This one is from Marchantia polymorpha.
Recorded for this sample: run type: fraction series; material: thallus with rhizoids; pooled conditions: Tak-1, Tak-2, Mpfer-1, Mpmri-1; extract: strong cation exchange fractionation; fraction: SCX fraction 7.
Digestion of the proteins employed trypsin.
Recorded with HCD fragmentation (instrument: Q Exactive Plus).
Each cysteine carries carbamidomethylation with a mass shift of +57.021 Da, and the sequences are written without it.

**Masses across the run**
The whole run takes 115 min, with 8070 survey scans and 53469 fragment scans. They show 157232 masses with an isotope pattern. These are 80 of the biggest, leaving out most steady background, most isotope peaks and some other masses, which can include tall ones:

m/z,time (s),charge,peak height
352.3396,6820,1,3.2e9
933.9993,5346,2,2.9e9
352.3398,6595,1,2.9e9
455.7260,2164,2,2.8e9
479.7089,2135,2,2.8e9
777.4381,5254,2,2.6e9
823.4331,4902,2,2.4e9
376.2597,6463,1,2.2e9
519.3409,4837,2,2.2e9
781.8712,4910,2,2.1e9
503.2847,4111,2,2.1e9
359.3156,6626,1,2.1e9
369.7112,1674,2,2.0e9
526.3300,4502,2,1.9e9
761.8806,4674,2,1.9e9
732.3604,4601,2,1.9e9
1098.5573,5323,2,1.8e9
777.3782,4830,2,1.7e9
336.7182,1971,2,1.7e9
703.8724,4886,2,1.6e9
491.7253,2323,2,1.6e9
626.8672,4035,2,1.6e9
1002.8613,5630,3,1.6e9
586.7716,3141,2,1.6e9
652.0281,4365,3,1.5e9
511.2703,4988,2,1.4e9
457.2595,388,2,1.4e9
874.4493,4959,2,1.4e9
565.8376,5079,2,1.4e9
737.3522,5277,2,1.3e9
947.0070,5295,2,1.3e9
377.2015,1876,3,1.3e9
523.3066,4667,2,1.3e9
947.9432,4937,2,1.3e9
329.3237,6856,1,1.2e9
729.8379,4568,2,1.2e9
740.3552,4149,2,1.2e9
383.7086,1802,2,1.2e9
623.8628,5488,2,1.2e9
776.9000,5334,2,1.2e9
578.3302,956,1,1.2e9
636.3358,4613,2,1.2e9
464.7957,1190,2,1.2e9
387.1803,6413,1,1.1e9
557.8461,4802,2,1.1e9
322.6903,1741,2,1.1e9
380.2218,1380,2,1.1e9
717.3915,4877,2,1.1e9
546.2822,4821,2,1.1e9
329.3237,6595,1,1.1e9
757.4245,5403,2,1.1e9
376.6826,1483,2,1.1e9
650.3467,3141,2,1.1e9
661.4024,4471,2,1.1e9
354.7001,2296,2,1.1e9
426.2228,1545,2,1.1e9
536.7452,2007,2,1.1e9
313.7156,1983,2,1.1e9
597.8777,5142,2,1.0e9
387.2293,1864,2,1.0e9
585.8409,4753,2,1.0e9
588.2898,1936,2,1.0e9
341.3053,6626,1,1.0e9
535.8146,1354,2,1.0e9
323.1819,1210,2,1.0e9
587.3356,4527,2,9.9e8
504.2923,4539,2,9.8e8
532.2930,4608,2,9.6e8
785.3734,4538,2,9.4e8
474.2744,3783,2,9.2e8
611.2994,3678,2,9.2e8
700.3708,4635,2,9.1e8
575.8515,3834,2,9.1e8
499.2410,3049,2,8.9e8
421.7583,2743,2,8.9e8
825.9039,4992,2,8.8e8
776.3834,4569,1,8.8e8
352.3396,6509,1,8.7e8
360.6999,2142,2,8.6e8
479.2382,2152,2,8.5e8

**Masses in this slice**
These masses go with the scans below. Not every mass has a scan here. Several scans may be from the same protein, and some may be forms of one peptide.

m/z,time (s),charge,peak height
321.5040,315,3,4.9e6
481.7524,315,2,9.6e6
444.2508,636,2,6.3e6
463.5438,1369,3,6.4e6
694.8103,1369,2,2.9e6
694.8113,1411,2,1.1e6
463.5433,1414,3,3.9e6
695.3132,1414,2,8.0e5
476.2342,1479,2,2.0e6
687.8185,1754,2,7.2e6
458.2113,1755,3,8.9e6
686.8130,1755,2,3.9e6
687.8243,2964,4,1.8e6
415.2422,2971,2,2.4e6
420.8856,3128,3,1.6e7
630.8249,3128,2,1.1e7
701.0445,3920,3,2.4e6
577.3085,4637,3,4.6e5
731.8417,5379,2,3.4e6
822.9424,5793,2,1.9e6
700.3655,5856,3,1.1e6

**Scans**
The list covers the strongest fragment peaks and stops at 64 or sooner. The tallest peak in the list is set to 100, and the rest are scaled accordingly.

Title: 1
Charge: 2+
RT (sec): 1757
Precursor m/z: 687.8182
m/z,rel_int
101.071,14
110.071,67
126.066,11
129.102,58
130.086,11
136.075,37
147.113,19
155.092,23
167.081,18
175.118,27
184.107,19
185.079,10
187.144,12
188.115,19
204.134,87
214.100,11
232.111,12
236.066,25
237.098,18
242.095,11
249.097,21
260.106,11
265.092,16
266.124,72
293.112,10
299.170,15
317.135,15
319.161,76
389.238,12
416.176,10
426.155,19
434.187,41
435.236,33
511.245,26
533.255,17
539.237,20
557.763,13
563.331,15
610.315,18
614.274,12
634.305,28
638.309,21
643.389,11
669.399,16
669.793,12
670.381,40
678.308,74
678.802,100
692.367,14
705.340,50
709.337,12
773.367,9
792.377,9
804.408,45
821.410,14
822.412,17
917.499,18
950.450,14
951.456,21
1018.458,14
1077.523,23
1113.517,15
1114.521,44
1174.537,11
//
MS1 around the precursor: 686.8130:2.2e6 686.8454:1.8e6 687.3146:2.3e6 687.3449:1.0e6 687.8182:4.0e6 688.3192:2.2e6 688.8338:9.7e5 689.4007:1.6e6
Assigned peaks: 175.118: y1+ +R, 435.236: y3+ +PY, 563.331: y4+ +K, 692.367: y5+ +E, 821.410: y6+ +E, 950.450: y7+ +E, 1113.517: y8+ +Y, 260.106: b2+ +QM, 614.274: y9-NH3++, 242.095: b2-H2O+, 101.071: a1+, 232.111: a2+, 678.308: prec-NH3++, 136.075: Y immonium, 822.412: y6+ M+1, 951.456: y7+ M+1, 1114.521: y8+ M+1
Suggested sequence: QMYEEEKPYR as its M+2 isotope, probability 95%
Source protein: Eukaryotic translation initiation factor 3 subunit B (AXG93_2646s1190, A0A176W7B0)

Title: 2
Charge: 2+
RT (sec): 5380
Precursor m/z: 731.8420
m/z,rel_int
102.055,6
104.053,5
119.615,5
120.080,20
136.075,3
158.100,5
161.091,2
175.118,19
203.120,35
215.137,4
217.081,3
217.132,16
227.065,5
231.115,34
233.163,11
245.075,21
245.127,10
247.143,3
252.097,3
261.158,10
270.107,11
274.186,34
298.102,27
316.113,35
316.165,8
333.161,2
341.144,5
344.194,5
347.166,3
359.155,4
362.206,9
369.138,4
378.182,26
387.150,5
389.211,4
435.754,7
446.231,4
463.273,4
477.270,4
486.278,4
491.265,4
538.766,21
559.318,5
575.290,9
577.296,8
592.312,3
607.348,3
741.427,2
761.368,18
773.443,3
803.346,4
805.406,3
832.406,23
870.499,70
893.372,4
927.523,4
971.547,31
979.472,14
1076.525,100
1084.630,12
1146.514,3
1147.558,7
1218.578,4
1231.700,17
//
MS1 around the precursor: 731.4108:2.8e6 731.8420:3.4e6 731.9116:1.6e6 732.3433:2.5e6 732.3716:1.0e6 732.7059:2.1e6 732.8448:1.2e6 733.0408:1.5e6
Assigned peaks: 175.118: y1+ +R, 274.186: y2+ +V, 389.211: y3+ +D, 575.290: y4+ +W, 761.368: y5+ +W, 832.406: y6+ +A, 979.472: y7+ +F, 1076.525: y8+ +P, 538.766: y8++, 1147.558: y9+ +A, 245.075: b2+ +ED, 316.113: b3+ +A, 387.150: b4+ +A, 227.065: b2-H2O+, 298.102: b3-H2O+, 369.138: b4-H2O+, 102.055: a1+, 217.081: a2+, 359.155: a4+, 217.132: internal-PF-CO, 245.127: internal-PF, 316.165: internal-APF, 803.346: internal-PFAWWD, 120.080: F immonium
Suggested sequence: EDAAPFAWWDVR, probability 99%
Source protein: Protein NEOXANTHIN-DEFICIENT 1 (Mp_1g14820, A0AAF6AQ93)

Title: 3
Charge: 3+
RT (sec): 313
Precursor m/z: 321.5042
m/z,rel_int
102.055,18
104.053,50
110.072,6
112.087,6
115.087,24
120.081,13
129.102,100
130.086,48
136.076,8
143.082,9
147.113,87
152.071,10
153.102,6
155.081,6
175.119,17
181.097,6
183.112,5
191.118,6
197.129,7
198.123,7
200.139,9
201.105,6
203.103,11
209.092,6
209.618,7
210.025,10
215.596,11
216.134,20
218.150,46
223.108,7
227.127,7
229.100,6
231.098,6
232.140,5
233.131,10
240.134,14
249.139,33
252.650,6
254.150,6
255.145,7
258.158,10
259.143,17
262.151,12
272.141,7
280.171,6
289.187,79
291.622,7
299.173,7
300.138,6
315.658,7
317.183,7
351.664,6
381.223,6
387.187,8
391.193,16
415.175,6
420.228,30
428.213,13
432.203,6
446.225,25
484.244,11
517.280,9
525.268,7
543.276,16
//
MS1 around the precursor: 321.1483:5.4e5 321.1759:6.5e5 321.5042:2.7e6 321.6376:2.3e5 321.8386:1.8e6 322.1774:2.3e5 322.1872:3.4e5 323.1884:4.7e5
Assigned peaks: 147.113: y1+ +K, 218.150: y2+ +A, 289.187: y3+ +A, 420.228: y4+ +M, 517.280: y5+ +P, 259.143: y5++, 216.134: b2+ +SK, 317.183: b3+ +T, 446.225: b4+ +E, 543.276: b5+ +P, 272.141: b5++, 129.102: y1-H2O+, 130.086: y1-NH3+, 200.139: y2-H2O+, 198.123: b2-H2O+, 299.173: b3-H2O+, 428.213: b4-H2O+, 525.268: b5-H2O+, 115.087: internal-AA-CO, 143.082: internal-AA, 201.105: internal-PM-CO, 203.103: internal-TE-CO, 229.100: internal-PM, 231.098: internal-TE, 300.138: internal-PMA, 102.055: E immonium, 104.053: M immonium
Suggested sequence: SKTEPMAAK, probability 99%
Source protein: Rieske-like [2Fe-2S] domain-containing protein (Mp_1g27800, A0AAF6AUZ5)

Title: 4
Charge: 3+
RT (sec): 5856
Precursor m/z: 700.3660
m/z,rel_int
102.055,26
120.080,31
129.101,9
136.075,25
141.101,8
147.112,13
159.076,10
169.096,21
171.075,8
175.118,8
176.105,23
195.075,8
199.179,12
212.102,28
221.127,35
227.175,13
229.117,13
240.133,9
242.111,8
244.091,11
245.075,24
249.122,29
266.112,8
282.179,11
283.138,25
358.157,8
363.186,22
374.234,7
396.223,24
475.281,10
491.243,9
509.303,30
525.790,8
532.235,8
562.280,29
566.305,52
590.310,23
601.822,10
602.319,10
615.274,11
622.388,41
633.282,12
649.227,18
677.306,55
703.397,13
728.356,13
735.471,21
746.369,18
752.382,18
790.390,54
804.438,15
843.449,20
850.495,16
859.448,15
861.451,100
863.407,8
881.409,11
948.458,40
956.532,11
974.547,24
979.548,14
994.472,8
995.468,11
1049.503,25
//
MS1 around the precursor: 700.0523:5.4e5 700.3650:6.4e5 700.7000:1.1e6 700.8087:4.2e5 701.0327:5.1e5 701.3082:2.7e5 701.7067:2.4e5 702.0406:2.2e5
Assigned peaks: 147.112: y1+ +K, 363.186: y3+ +SE, 491.243: y4+ +Q, 562.280: y5+ +A, 677.306: y6+ +D, 790.390: y7+ +L, 948.458: y9+ +SA, 1049.503: y10+ +T, 212.102: b2+ +NP, 283.138: b3+ +A, 396.223: b4+ +I, 509.303: b5+ +L, 622.388: b6+ +L, 735.471: b7+ +L, 850.495: b8+ +D, 979.548: b9+ +E, 129.101: y1-H2O+, 195.075: b2-NH3+, 266.112: b3-NH3+, 282.179: internal-PAI, 358.157: internal-LDE, 102.055: E immonium
Suggested sequence: NPAILLLDEATSALDAQSEK, probability 99%
Source protein: Uncharacterized protein (AXG93_3661s1240, A0A176VJH5)

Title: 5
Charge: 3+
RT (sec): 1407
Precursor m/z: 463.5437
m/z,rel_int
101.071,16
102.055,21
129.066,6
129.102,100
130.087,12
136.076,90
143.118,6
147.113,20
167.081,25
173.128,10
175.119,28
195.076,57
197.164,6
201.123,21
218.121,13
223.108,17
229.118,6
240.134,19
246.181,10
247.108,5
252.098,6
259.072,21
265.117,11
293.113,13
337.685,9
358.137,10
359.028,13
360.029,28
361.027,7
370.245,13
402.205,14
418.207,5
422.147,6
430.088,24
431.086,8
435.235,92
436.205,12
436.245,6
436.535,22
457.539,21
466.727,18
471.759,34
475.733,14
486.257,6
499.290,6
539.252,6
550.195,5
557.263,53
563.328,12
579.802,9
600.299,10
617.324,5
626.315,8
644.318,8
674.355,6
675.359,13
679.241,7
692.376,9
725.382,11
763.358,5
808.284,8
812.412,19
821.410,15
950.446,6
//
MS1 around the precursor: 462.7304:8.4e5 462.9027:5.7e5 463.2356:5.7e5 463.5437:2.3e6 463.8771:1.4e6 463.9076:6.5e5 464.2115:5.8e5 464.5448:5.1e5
Assigned peaks: 175.119: y1+ +R, 435.235: y3+ +PY, 218.121: y3++, 563.328: y4+ +K, 692.376: y5+ +E, 821.410: y6+ +E, 950.446: y7+ +E, 475.733: y7++, 557.263: y8++ +Y, 418.207: y3-NH3+, 674.355: y5-H2O+, 337.685: y5-H2O++, 402.205: y6-H2O++, 466.727: y7-H2O++, 259.072: b2-NH3+, 550.195: b4-H2O+, 679.241: b5-H2O+, 808.284: b6-H2O+, 101.071: a1+, 457.539: prec-H2O+++, 265.117: internal-YE-CO, 293.113: internal-YE, 102.055: E immonium, 136.076: Y immonium
Suggested sequence: QM[+15.9949]YEEEKPYR, probability 99%
Source protein: Eukaryotic translation initiation factor 3 subunit B (AXG93_2646s1190, A0A176W7B0)

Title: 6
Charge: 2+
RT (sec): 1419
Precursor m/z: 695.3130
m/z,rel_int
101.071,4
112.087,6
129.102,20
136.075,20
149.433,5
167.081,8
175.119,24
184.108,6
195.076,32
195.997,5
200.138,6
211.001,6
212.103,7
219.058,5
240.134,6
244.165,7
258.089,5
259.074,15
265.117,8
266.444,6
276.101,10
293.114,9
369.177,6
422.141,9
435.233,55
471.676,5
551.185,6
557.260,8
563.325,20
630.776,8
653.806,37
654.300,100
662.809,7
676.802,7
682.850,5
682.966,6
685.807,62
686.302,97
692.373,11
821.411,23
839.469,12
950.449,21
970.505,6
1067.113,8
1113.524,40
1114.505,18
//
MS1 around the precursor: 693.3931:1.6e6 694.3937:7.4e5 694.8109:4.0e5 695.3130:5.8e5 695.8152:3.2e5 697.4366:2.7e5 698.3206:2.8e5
Assigned peaks: 175.119: y1+ +R, 435.233: y3+ +PY, 563.325: y4+ +K, 692.373: y5+ +E, 821.411: y6+ +E, 950.449: y7+ +E, 1113.524: y8+ +Y, 557.260: y8++, 630.776: y9++ +M[+15.9949], 276.101: b2+ +QM[+15.9949], 212.103: b2-CH4SO+, 258.089: b2-H2O+, 259.074: b2-NH3+, 422.141: b3-NH3+, 551.185: b4-NH3+, 101.071: a1+, 662.809: prec-CH4SO++, 685.807: prec-H2O++, 686.302: prec-NH3++, 265.117: internal-YE-CO, 293.114: internal-YE, 112.087: R-NH3 immonium, 136.075: Y immonium
Suggested sequence: QM[+15.9949]YEEEKPYR as its M+1 isotope, probability 99%
Source protein: Eukaryotic translation initiation factor 3 subunit B (AXG93_2646s1190, A0A176W7B0)

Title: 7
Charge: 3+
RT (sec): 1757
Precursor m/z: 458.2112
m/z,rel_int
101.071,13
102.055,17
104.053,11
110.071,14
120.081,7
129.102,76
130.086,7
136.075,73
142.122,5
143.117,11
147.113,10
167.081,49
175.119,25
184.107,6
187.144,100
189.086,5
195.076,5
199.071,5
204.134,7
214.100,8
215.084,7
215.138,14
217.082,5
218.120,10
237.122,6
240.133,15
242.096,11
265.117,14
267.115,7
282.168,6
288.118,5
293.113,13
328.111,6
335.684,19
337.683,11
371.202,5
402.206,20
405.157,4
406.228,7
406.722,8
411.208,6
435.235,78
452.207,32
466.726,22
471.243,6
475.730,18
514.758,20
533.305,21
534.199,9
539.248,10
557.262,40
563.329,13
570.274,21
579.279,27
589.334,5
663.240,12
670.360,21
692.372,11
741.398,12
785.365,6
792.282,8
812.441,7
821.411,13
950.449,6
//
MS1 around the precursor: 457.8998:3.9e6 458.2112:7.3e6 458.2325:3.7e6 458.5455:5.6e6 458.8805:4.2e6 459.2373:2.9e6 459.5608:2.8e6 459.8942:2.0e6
Relative to scan 5, the neutral mass is about 16.00 Da lighter. Recurring here: scan 5's y3+, y3++, y4+, y5+, y6+, y7+, y7++ and y8++.
Assigned peaks: 175.119: y1+ +R, 435.235: y3+ +PY, 218.120: y3++, 563.329: y4+ +K, 282.168: y4++, 692.372: y5+ +E, 821.411: y6+ +E, 411.208: y6++, 950.449: y7+ +E, 475.730: y7++, 557.262: y8++ +Y, 337.683: y5-H2O++, 402.206: y6-H2O++, 466.726: y7-H2O++, 242.096: b2-H2O+, 405.157: b3-H2O+, 534.199: b4-H2O+, 663.240: b5-H2O+, 792.282: b6-H2O+, 101.071: a1+, 452.207: prec-H2O+++, 265.117: internal-YE-CO, 293.113: internal-YE, 102.055: E immonium, 104.053: M immonium, 136.075: Y immonium
Suggested sequence: QMYEEEKPYR, probability 99%
Source protein: Eukaryotic translation initiation factor 3 subunit B (AXG93_2646s1190, A0A176W7B0)

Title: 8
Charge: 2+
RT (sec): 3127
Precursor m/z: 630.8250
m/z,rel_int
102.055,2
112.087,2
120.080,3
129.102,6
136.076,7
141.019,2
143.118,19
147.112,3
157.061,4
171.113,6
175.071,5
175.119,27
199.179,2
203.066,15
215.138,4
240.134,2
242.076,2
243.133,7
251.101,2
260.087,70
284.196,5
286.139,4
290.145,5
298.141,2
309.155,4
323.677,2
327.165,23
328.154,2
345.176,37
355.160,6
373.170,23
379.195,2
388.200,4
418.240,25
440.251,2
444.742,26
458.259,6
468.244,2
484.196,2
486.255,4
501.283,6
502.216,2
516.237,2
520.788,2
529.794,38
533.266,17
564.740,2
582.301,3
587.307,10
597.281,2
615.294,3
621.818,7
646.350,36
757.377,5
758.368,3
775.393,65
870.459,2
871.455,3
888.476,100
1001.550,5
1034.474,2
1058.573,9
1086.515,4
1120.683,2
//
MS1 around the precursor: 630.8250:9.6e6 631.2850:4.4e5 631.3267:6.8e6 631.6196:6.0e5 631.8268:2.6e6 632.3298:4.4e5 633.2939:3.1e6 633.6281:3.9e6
Assigned peaks: 175.119: y1+ +R, 290.145: y2+ +D, 418.240: y3+ +K, 533.266: y4+ +D, 646.350: y5+ +L, 323.677: y5++, 775.393: y6+ +E, 388.200: y6++, 888.476: y7+ +L, 444.742: y7++, 1001.550: y8+ +I, 501.283: y8++, 1058.573: y9+ +G, 529.794: y9++, 587.307: y10++ +D, 203.066: b2+ +SD, 260.087: b3+ +G, 373.170: b4+ +I, 486.255: b5+ +L, 615.294: b6+ +E, 516.237: y4-NH3+, 757.377: y6-H2O+, 758.368: y6-NH3+, 379.195: y6-H2O++, 870.459: y7-H2O+, 871.455: y7-NH3+, 520.788: y9-H2O++, 242.076: b3-H2O+, 355.160: b4-H2O+, 468.244: b5-H2O+, 597.281: b6-H2O+, 175.071: a2+, 345.176: a4+, 458.259: a5+, 621.818: prec-H2O++, 143.118: internal-GI-CO, 171.113: internal-GI, 215.138: internal-LE-CO, 243.133: internal-LE, 284.196: internal-GIL, 286.139: internal-DGI, 102.055: E immonium, 112.087: R-NH3 immonium
Suggested sequence: SDGILELDKDR, probability 99%
Source protein: Hflx-type G domain-containing protein (MARPO_0064s0088, A0A2R6WRD5)

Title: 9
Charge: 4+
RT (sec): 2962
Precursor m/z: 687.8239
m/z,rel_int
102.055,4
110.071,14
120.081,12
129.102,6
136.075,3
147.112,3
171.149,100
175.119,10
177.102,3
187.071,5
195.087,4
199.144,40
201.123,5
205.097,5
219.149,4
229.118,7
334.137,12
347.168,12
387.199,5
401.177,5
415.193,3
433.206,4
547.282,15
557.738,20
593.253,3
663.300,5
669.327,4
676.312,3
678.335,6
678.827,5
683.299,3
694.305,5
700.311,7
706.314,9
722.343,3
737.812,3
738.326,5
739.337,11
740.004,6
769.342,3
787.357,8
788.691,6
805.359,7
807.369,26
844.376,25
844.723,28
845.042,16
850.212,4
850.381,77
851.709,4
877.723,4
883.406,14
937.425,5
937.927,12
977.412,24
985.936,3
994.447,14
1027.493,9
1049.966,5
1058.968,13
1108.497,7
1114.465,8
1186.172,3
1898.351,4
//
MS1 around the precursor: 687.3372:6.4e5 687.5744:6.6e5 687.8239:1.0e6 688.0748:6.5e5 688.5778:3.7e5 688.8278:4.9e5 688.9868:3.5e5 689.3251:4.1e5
Assigned peaks: 175.119: y1+ +R, 547.282: y5+, 805.359: y7+ +EE, 977.412: y9+ +GD, 1114.465: y10+ +H, 557.738: y10++, 593.253: y11++ +A, 694.305: y13++ +TT, 737.812: y14++ +S, 787.357: y15++ +V, 937.425: y18++ +GKD, 994.447: y19++ +N, 663.300: y19+++, 1058.968: y20++ +E, 706.314: y20+++, 1108.497: y21++ +V, 739.337: y21+++, 807.369: y23+++ +GF, 850.381: y24+++ +E, 883.406: y25+++ +V, 199.144: b2+ +VV, 433.206: y4-NH3+, 985.936: y19-NH3++, 1049.966: y20-H2O++, 171.149: a2+, 177.102: internal-GF-CO, 187.071: internal-EG, 195.087: internal-HG, 201.123: internal-VE-CO, 205.097: internal-GF, 229.118: internal-VE, 334.137: internal-EGF, 415.193: internal-NGKD, 102.055: E immonium, 110.071: H immonium, 120.081: F immonium, 937.927: y18++ M+1
Suggested sequence: VVEGFVENGKDVSTTAHGDEEPSTSR as its M+1 isotope, probability 99%
Source protein: Mic1 domain-containing protein (Mp_1g04400, A0AAF6ALF6)

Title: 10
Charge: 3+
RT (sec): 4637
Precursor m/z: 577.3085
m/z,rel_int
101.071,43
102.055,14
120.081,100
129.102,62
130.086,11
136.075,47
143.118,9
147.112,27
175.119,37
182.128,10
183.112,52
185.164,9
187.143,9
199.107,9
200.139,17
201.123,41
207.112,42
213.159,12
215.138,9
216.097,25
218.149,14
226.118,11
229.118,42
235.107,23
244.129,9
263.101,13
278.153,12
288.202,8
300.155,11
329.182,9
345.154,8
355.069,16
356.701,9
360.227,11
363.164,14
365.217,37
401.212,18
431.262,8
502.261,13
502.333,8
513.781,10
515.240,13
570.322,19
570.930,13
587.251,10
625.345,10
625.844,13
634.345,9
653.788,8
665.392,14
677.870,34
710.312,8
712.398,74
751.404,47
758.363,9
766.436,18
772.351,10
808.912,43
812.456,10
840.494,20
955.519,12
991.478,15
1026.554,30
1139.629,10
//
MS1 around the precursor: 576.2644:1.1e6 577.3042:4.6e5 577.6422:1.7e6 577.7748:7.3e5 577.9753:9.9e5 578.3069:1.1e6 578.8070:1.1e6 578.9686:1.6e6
Assigned peaks: 175.119: y1+ +R, 401.212: y3+ +PE, 502.261: y4+ +T, 712.398: y6+ +PL, 356.701: y6++, 840.494: y7+ +K, 955.519: y8+ +D, 1026.554: y9+ +A, 513.781: y9++, 1139.629: y10+ +I, 570.322: y10++, 634.345: y11++ +Q, 677.870: y12++ +S, 751.404: y13++ +F, 808.912: y14++ +D, 229.118: b2+ +LD, 625.345: y11-H2O++, 625.844: y11-NH3++, 758.363: b7-NH3+, 201.123: a2+, 187.143: internal-LT-CO, 199.107: internal-TP, 207.112: internal-FS-CO, 215.138: internal-LT, 216.097: internal-SQ, 235.107: internal-FS, 244.129: internal-DK, 263.101: internal-DF, 300.155: internal-IAD, 329.182: internal-SQI, 345.154: internal-FSQ-H2O, 363.164: internal-FSQ, 101.071: Q immonium, 102.055: E immonium, 120.081: F immonium
Suggested sequence: LDFSQIADKPLTPER, probability 99%
Source protein: C2 domain-containing protein (Mp_1g00850, A0AAF6AK36)

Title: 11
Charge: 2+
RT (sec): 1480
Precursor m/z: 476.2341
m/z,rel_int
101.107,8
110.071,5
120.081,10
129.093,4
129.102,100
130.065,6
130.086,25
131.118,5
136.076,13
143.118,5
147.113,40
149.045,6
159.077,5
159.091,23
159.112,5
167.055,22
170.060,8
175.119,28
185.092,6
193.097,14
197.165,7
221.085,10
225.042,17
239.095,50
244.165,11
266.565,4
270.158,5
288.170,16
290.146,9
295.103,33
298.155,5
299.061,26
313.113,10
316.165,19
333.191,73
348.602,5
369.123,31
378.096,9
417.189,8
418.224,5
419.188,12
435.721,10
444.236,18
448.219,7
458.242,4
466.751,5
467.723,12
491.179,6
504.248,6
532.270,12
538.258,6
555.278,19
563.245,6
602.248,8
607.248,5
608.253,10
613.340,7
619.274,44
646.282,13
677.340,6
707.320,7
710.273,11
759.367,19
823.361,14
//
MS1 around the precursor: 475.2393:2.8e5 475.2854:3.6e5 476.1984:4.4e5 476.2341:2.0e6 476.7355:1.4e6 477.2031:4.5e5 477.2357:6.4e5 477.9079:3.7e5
Assigned peaks: 147.113: y1+ +K, 333.191: y2+ +W, 448.219: y3+ +D, 563.245: y4+ +D, 710.273: y5+ +M[+15.9949], 823.361: y6+ +L, 504.248: b4+, 619.274: b5+ +D, 129.102: y1-H2O+, 130.086: y1-NH3+, 316.165: y2-NH3+, 646.282: y5-CH4SO+, 759.367: y6-CH4SO+, 555.278: b5-CH4SO+, 602.248: b5-NH3+, 101.107: a1+, 444.236: prec-CH4SO++, 467.723: prec-NH3++, 378.096: internal-M[+15.9949]DD, 491.179: internal-LM[+15.9949]DD, 159.091: W immonium
Suggested sequence: KLM[+15.9949]DDWK, probability 99%
Source protein: Eukaryotic translation initiation factor 3 subunit B (AXG93_2646s1190, A0A176W7B0)

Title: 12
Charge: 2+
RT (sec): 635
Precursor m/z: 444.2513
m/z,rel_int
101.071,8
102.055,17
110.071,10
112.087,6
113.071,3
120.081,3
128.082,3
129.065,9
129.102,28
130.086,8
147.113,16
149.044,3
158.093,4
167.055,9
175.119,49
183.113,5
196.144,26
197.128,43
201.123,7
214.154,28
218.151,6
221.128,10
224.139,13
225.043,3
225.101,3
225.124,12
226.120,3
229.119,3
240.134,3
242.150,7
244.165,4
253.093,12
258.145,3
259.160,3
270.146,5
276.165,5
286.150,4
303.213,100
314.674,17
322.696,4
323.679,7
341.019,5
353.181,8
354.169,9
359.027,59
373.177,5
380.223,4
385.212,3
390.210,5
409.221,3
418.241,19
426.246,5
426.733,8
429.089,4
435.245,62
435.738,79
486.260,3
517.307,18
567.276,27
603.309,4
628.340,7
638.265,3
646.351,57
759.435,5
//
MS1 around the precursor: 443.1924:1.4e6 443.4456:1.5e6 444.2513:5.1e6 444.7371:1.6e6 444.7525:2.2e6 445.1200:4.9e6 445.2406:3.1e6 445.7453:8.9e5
Assigned peaks: 175.119: y1+ +R, 303.213: y2+ +K, 418.241: y3+ +D, 517.307: y4+ +V, 259.160: y4++, 646.351: y5+ +E, 323.679: y5++, 759.435: y6+ +I, 380.223: y6++, 242.150: b2+ +QI, 158.093: y1-NH3+, 628.340: y5-H2O+, 314.674: y5-H2O++, 224.139: b2-H2O+, 225.124: b2-NH3+, 353.181: b3-H2O+, 354.169: b3-NH3+, 567.276: b5-H2O+, 101.071: a1+, 214.154: a2+, 435.245: prec-H2O++, 435.738: prec-NH3++, 201.123: internal-EV-CO, 229.119: internal-EV, 102.055: E immonium, 112.087: R-NH3 immonium
Suggested sequence: QIEVDKR, probability 95%
Source protein: Hflx-type G domain-containing protein (MARPO_0064s0088, A0A2R6WRD5)

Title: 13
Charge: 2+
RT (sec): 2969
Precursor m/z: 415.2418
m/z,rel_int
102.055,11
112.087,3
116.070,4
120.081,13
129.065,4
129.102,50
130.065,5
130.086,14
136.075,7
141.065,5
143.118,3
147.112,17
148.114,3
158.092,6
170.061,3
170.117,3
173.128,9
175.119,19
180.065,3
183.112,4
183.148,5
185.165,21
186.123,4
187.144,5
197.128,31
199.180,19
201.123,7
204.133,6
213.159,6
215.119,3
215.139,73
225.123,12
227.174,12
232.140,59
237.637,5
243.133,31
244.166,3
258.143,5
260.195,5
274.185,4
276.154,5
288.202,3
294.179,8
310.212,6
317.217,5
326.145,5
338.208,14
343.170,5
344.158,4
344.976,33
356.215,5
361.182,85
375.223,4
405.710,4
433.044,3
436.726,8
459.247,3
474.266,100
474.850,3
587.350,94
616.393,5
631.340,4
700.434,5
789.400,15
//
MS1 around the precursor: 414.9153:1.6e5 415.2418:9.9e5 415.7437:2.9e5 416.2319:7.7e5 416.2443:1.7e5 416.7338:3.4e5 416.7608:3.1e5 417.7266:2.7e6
Assigned peaks: 175.119: y1+ +R, 232.140: y2+ +G, 361.182: y3+ +E, 474.266: y4+ +L, 237.637: y4++, 587.350: y5+ +L, 294.179: y5++, 700.434: y6+ +L, 243.133: b2+ +EL, 356.215: b3+ +L, 158.092: y1-NH3+, 343.170: y3-H2O+, 344.158: y3-NH3+, 225.123: b2-H2O+, 338.208: b3-H2O+, 102.055: a1+, 215.139: a2+, 199.180: internal-LL-CO, 227.174: internal-LL, 112.087: R-NH3 immonium
Suggested sequence: ELLLEGR, probability 99%
Source protein: Mic1 domain-containing protein (Mp_1g04400, A0AAF6ALF6)

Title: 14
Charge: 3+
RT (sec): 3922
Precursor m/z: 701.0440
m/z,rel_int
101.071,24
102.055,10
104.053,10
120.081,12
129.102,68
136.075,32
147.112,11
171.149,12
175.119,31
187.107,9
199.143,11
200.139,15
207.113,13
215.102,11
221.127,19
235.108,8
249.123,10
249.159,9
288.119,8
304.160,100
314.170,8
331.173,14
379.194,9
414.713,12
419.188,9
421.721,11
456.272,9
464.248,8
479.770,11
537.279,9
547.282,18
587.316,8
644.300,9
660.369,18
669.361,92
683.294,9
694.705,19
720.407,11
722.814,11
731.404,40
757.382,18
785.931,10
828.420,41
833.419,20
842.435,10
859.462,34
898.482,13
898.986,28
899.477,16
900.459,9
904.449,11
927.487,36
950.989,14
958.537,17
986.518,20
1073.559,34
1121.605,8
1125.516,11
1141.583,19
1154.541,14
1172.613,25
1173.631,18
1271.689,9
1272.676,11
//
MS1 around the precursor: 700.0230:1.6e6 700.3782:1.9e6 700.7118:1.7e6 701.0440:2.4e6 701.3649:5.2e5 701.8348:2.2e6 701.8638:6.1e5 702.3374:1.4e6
Assigned peaks: none made
Suggested sequence: none found

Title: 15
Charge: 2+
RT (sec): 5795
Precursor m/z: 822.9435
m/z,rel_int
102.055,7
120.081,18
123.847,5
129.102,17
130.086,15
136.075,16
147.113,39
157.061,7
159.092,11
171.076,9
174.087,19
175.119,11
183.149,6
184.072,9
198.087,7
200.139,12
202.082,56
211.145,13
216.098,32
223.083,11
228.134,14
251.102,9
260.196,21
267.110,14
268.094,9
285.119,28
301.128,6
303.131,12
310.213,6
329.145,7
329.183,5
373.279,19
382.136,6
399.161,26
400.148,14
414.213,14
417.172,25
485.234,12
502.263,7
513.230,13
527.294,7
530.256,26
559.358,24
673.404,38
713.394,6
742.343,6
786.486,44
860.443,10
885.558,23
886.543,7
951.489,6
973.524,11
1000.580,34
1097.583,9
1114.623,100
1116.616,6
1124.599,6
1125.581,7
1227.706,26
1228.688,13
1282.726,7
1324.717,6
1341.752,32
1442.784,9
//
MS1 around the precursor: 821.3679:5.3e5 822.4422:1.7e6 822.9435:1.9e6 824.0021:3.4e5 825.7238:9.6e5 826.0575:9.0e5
Assigned peaks: none made
Suggested sequence: no reliable match

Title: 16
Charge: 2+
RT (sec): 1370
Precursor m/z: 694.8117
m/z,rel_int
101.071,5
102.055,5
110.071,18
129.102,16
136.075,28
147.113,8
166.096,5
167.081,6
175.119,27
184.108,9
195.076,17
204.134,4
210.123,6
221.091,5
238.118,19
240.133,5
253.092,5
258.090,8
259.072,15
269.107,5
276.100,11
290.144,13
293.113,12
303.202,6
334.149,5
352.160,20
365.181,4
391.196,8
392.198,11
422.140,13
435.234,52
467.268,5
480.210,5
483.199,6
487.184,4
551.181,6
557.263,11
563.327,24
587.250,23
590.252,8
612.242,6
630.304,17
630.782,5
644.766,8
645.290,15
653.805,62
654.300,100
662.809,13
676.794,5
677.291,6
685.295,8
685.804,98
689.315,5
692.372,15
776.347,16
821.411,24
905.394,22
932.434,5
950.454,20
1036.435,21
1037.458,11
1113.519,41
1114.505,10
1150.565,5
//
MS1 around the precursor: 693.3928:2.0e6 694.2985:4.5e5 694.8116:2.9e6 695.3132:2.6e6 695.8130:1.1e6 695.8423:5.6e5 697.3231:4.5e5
The same neutral mass as scan 5, at another charge. Shared peaks include scan 5's y1+, y3+, y4+, y5+, y6+, y7+ and y8++.
Assigned peaks: 175.119: y1+ +R, 435.234: y3+ +PY, 563.327: y4+ +K, 692.372: y5+ +E, 821.411: y6+ +E, 950.454: y7+ +E, 1113.519: y8+ +Y, 557.263: y8++, 630.782: y9++ +M[+15.9949], 276.100: b2+ +QM[+15.9949], 258.090: b2-H2O+, 259.072: b2-NH3+, 422.140: b3-NH3+, 551.181: b4-NH3+, 101.071: a1+, 662.809: prec-CH4SO++, 685.804: prec-H2O++, 293.113: internal-YE, 102.055: E immonium, 136.075: Y immonium
Suggested sequence: QM[+15.9949]YEEEKPYR, probability 99%
Source protein: Eukaryotic translation initiation factor 3 subunit B (AXG93_2646s1190, A0A176W7B0)
Probably co-isolated: VDHMESVGQDDR (2+), giving 290.144: y2+, 352.160: b3+, 483.199: b4+, 590.252: y5+, 612.242: b5+, 689.315: y6+, 776.347: y7+, 905.394: y8+, 1036.435: y9+

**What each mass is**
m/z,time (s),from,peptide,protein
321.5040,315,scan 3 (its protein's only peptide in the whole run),SKTEPMAAK,Rieske-like [2Fe-2S] domain-containing protein (A0AAF6AUZ5) (rests on one peptide)
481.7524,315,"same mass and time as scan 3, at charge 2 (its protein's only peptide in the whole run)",SKTEPMAAK,Rieske-like [2Fe-2S] domain-containing protein (A0AAF6AUZ5) (rests on one peptide)
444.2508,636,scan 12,QIEVDKR,Hflx-type G domain-containing protein (A0A2R6WRD5)
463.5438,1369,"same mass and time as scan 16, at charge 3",QM[+15.9949]YEEEKPYR,Eukaryotic translation initiation factor 3 subunit B (A0A176W7B0)
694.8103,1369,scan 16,QM[+15.9949]YEEEKPYR,Eukaryotic translation initiation factor 3 subunit B (A0A176W7B0)
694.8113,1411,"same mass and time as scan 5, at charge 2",QM[+15.9949]YEEEKPYR,Eukaryotic translation initiation factor 3 subunit B (A0A176W7B0)
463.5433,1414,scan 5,QM[+15.9949]YEEEKPYR,Eukaryotic translation initiation factor 3 subunit B (A0A176W7B0)
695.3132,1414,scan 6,QM[+15.9949]YEEEKPYR as its M+1 isotope,Eukaryotic translation initiation factor 3 subunit B (A0A176W7B0)
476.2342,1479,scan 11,KLM[+15.9949]DDWK,Eukaryotic translation initiation factor 3 subunit B (A0A176W7B0)
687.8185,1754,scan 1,QMYEEEKPYR as its M+2 isotope,Eukaryotic translation initiation factor 3 subunit B (A0A176W7B0)
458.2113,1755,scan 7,QMYEEEKPYR,Eukaryotic translation initiation factor 3 subunit B (A0A176W7B0)
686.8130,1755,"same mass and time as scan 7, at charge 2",QMYEEEKPYR,Eukaryotic translation initiation factor 3 subunit B (A0A176W7B0)
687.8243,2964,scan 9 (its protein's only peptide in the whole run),VVEGFVENGKDVSTTAHGDEEPSTSR as its M+1 isotope,Mic1 domain-containing protein (A0AAF6ALF6) (rests on one peptide)
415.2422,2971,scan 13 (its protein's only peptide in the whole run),ELLLEGR,Mic1 domain-containing protein (A0AAF6ALF6) (rests on one peptide)
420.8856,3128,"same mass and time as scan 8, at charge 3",SDGILELDKDR,Hflx-type G domain-containing protein (A0A2R6WRD5)
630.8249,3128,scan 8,SDGILELDKDR,Hflx-type G domain-containing protein (A0A2R6WRD5)
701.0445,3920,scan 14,no label,-
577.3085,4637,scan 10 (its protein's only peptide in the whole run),LDFSQIADKPLTPER,C2 domain-containing protein (A0AAF6AK36) (rests on one peptide)
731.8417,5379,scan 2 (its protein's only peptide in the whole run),EDAAPFAWWDVR,Protein NEOXANTHIN-DEFICIENT 1 (A0AAF6AQ93) (rests on one peptide)
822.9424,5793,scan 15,no label,-
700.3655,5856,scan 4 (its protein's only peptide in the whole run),NPAILLLDEATSALDAQSEK,Uncharacterized protein (A0A176VJH5) (rests on one peptide)

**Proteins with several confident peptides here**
- Scans 1, 5, 6, 7, 11 and 16: 2 peptides of Eukaryotic translation initiation factor 3 subunit B (AXG93_2646s1190, A0A176W7B0). These scans cover residues 676-682 and 690-699 of its 740 residues.
- Scans 8 and 12: 2 peptides of Hflx-type G domain-containing protein (MARPO_0064s0088, A0A2R6WRD5). These scans cover residues 142-152 and 397-403 of its 658 residues.
- Scans 9 and 13: 2 peptides of Mic1 domain-containing protein (Mp_1g04400, A0AAF6ALF6). These scans cover residues 523-548 and 761-767 of its 836 residues.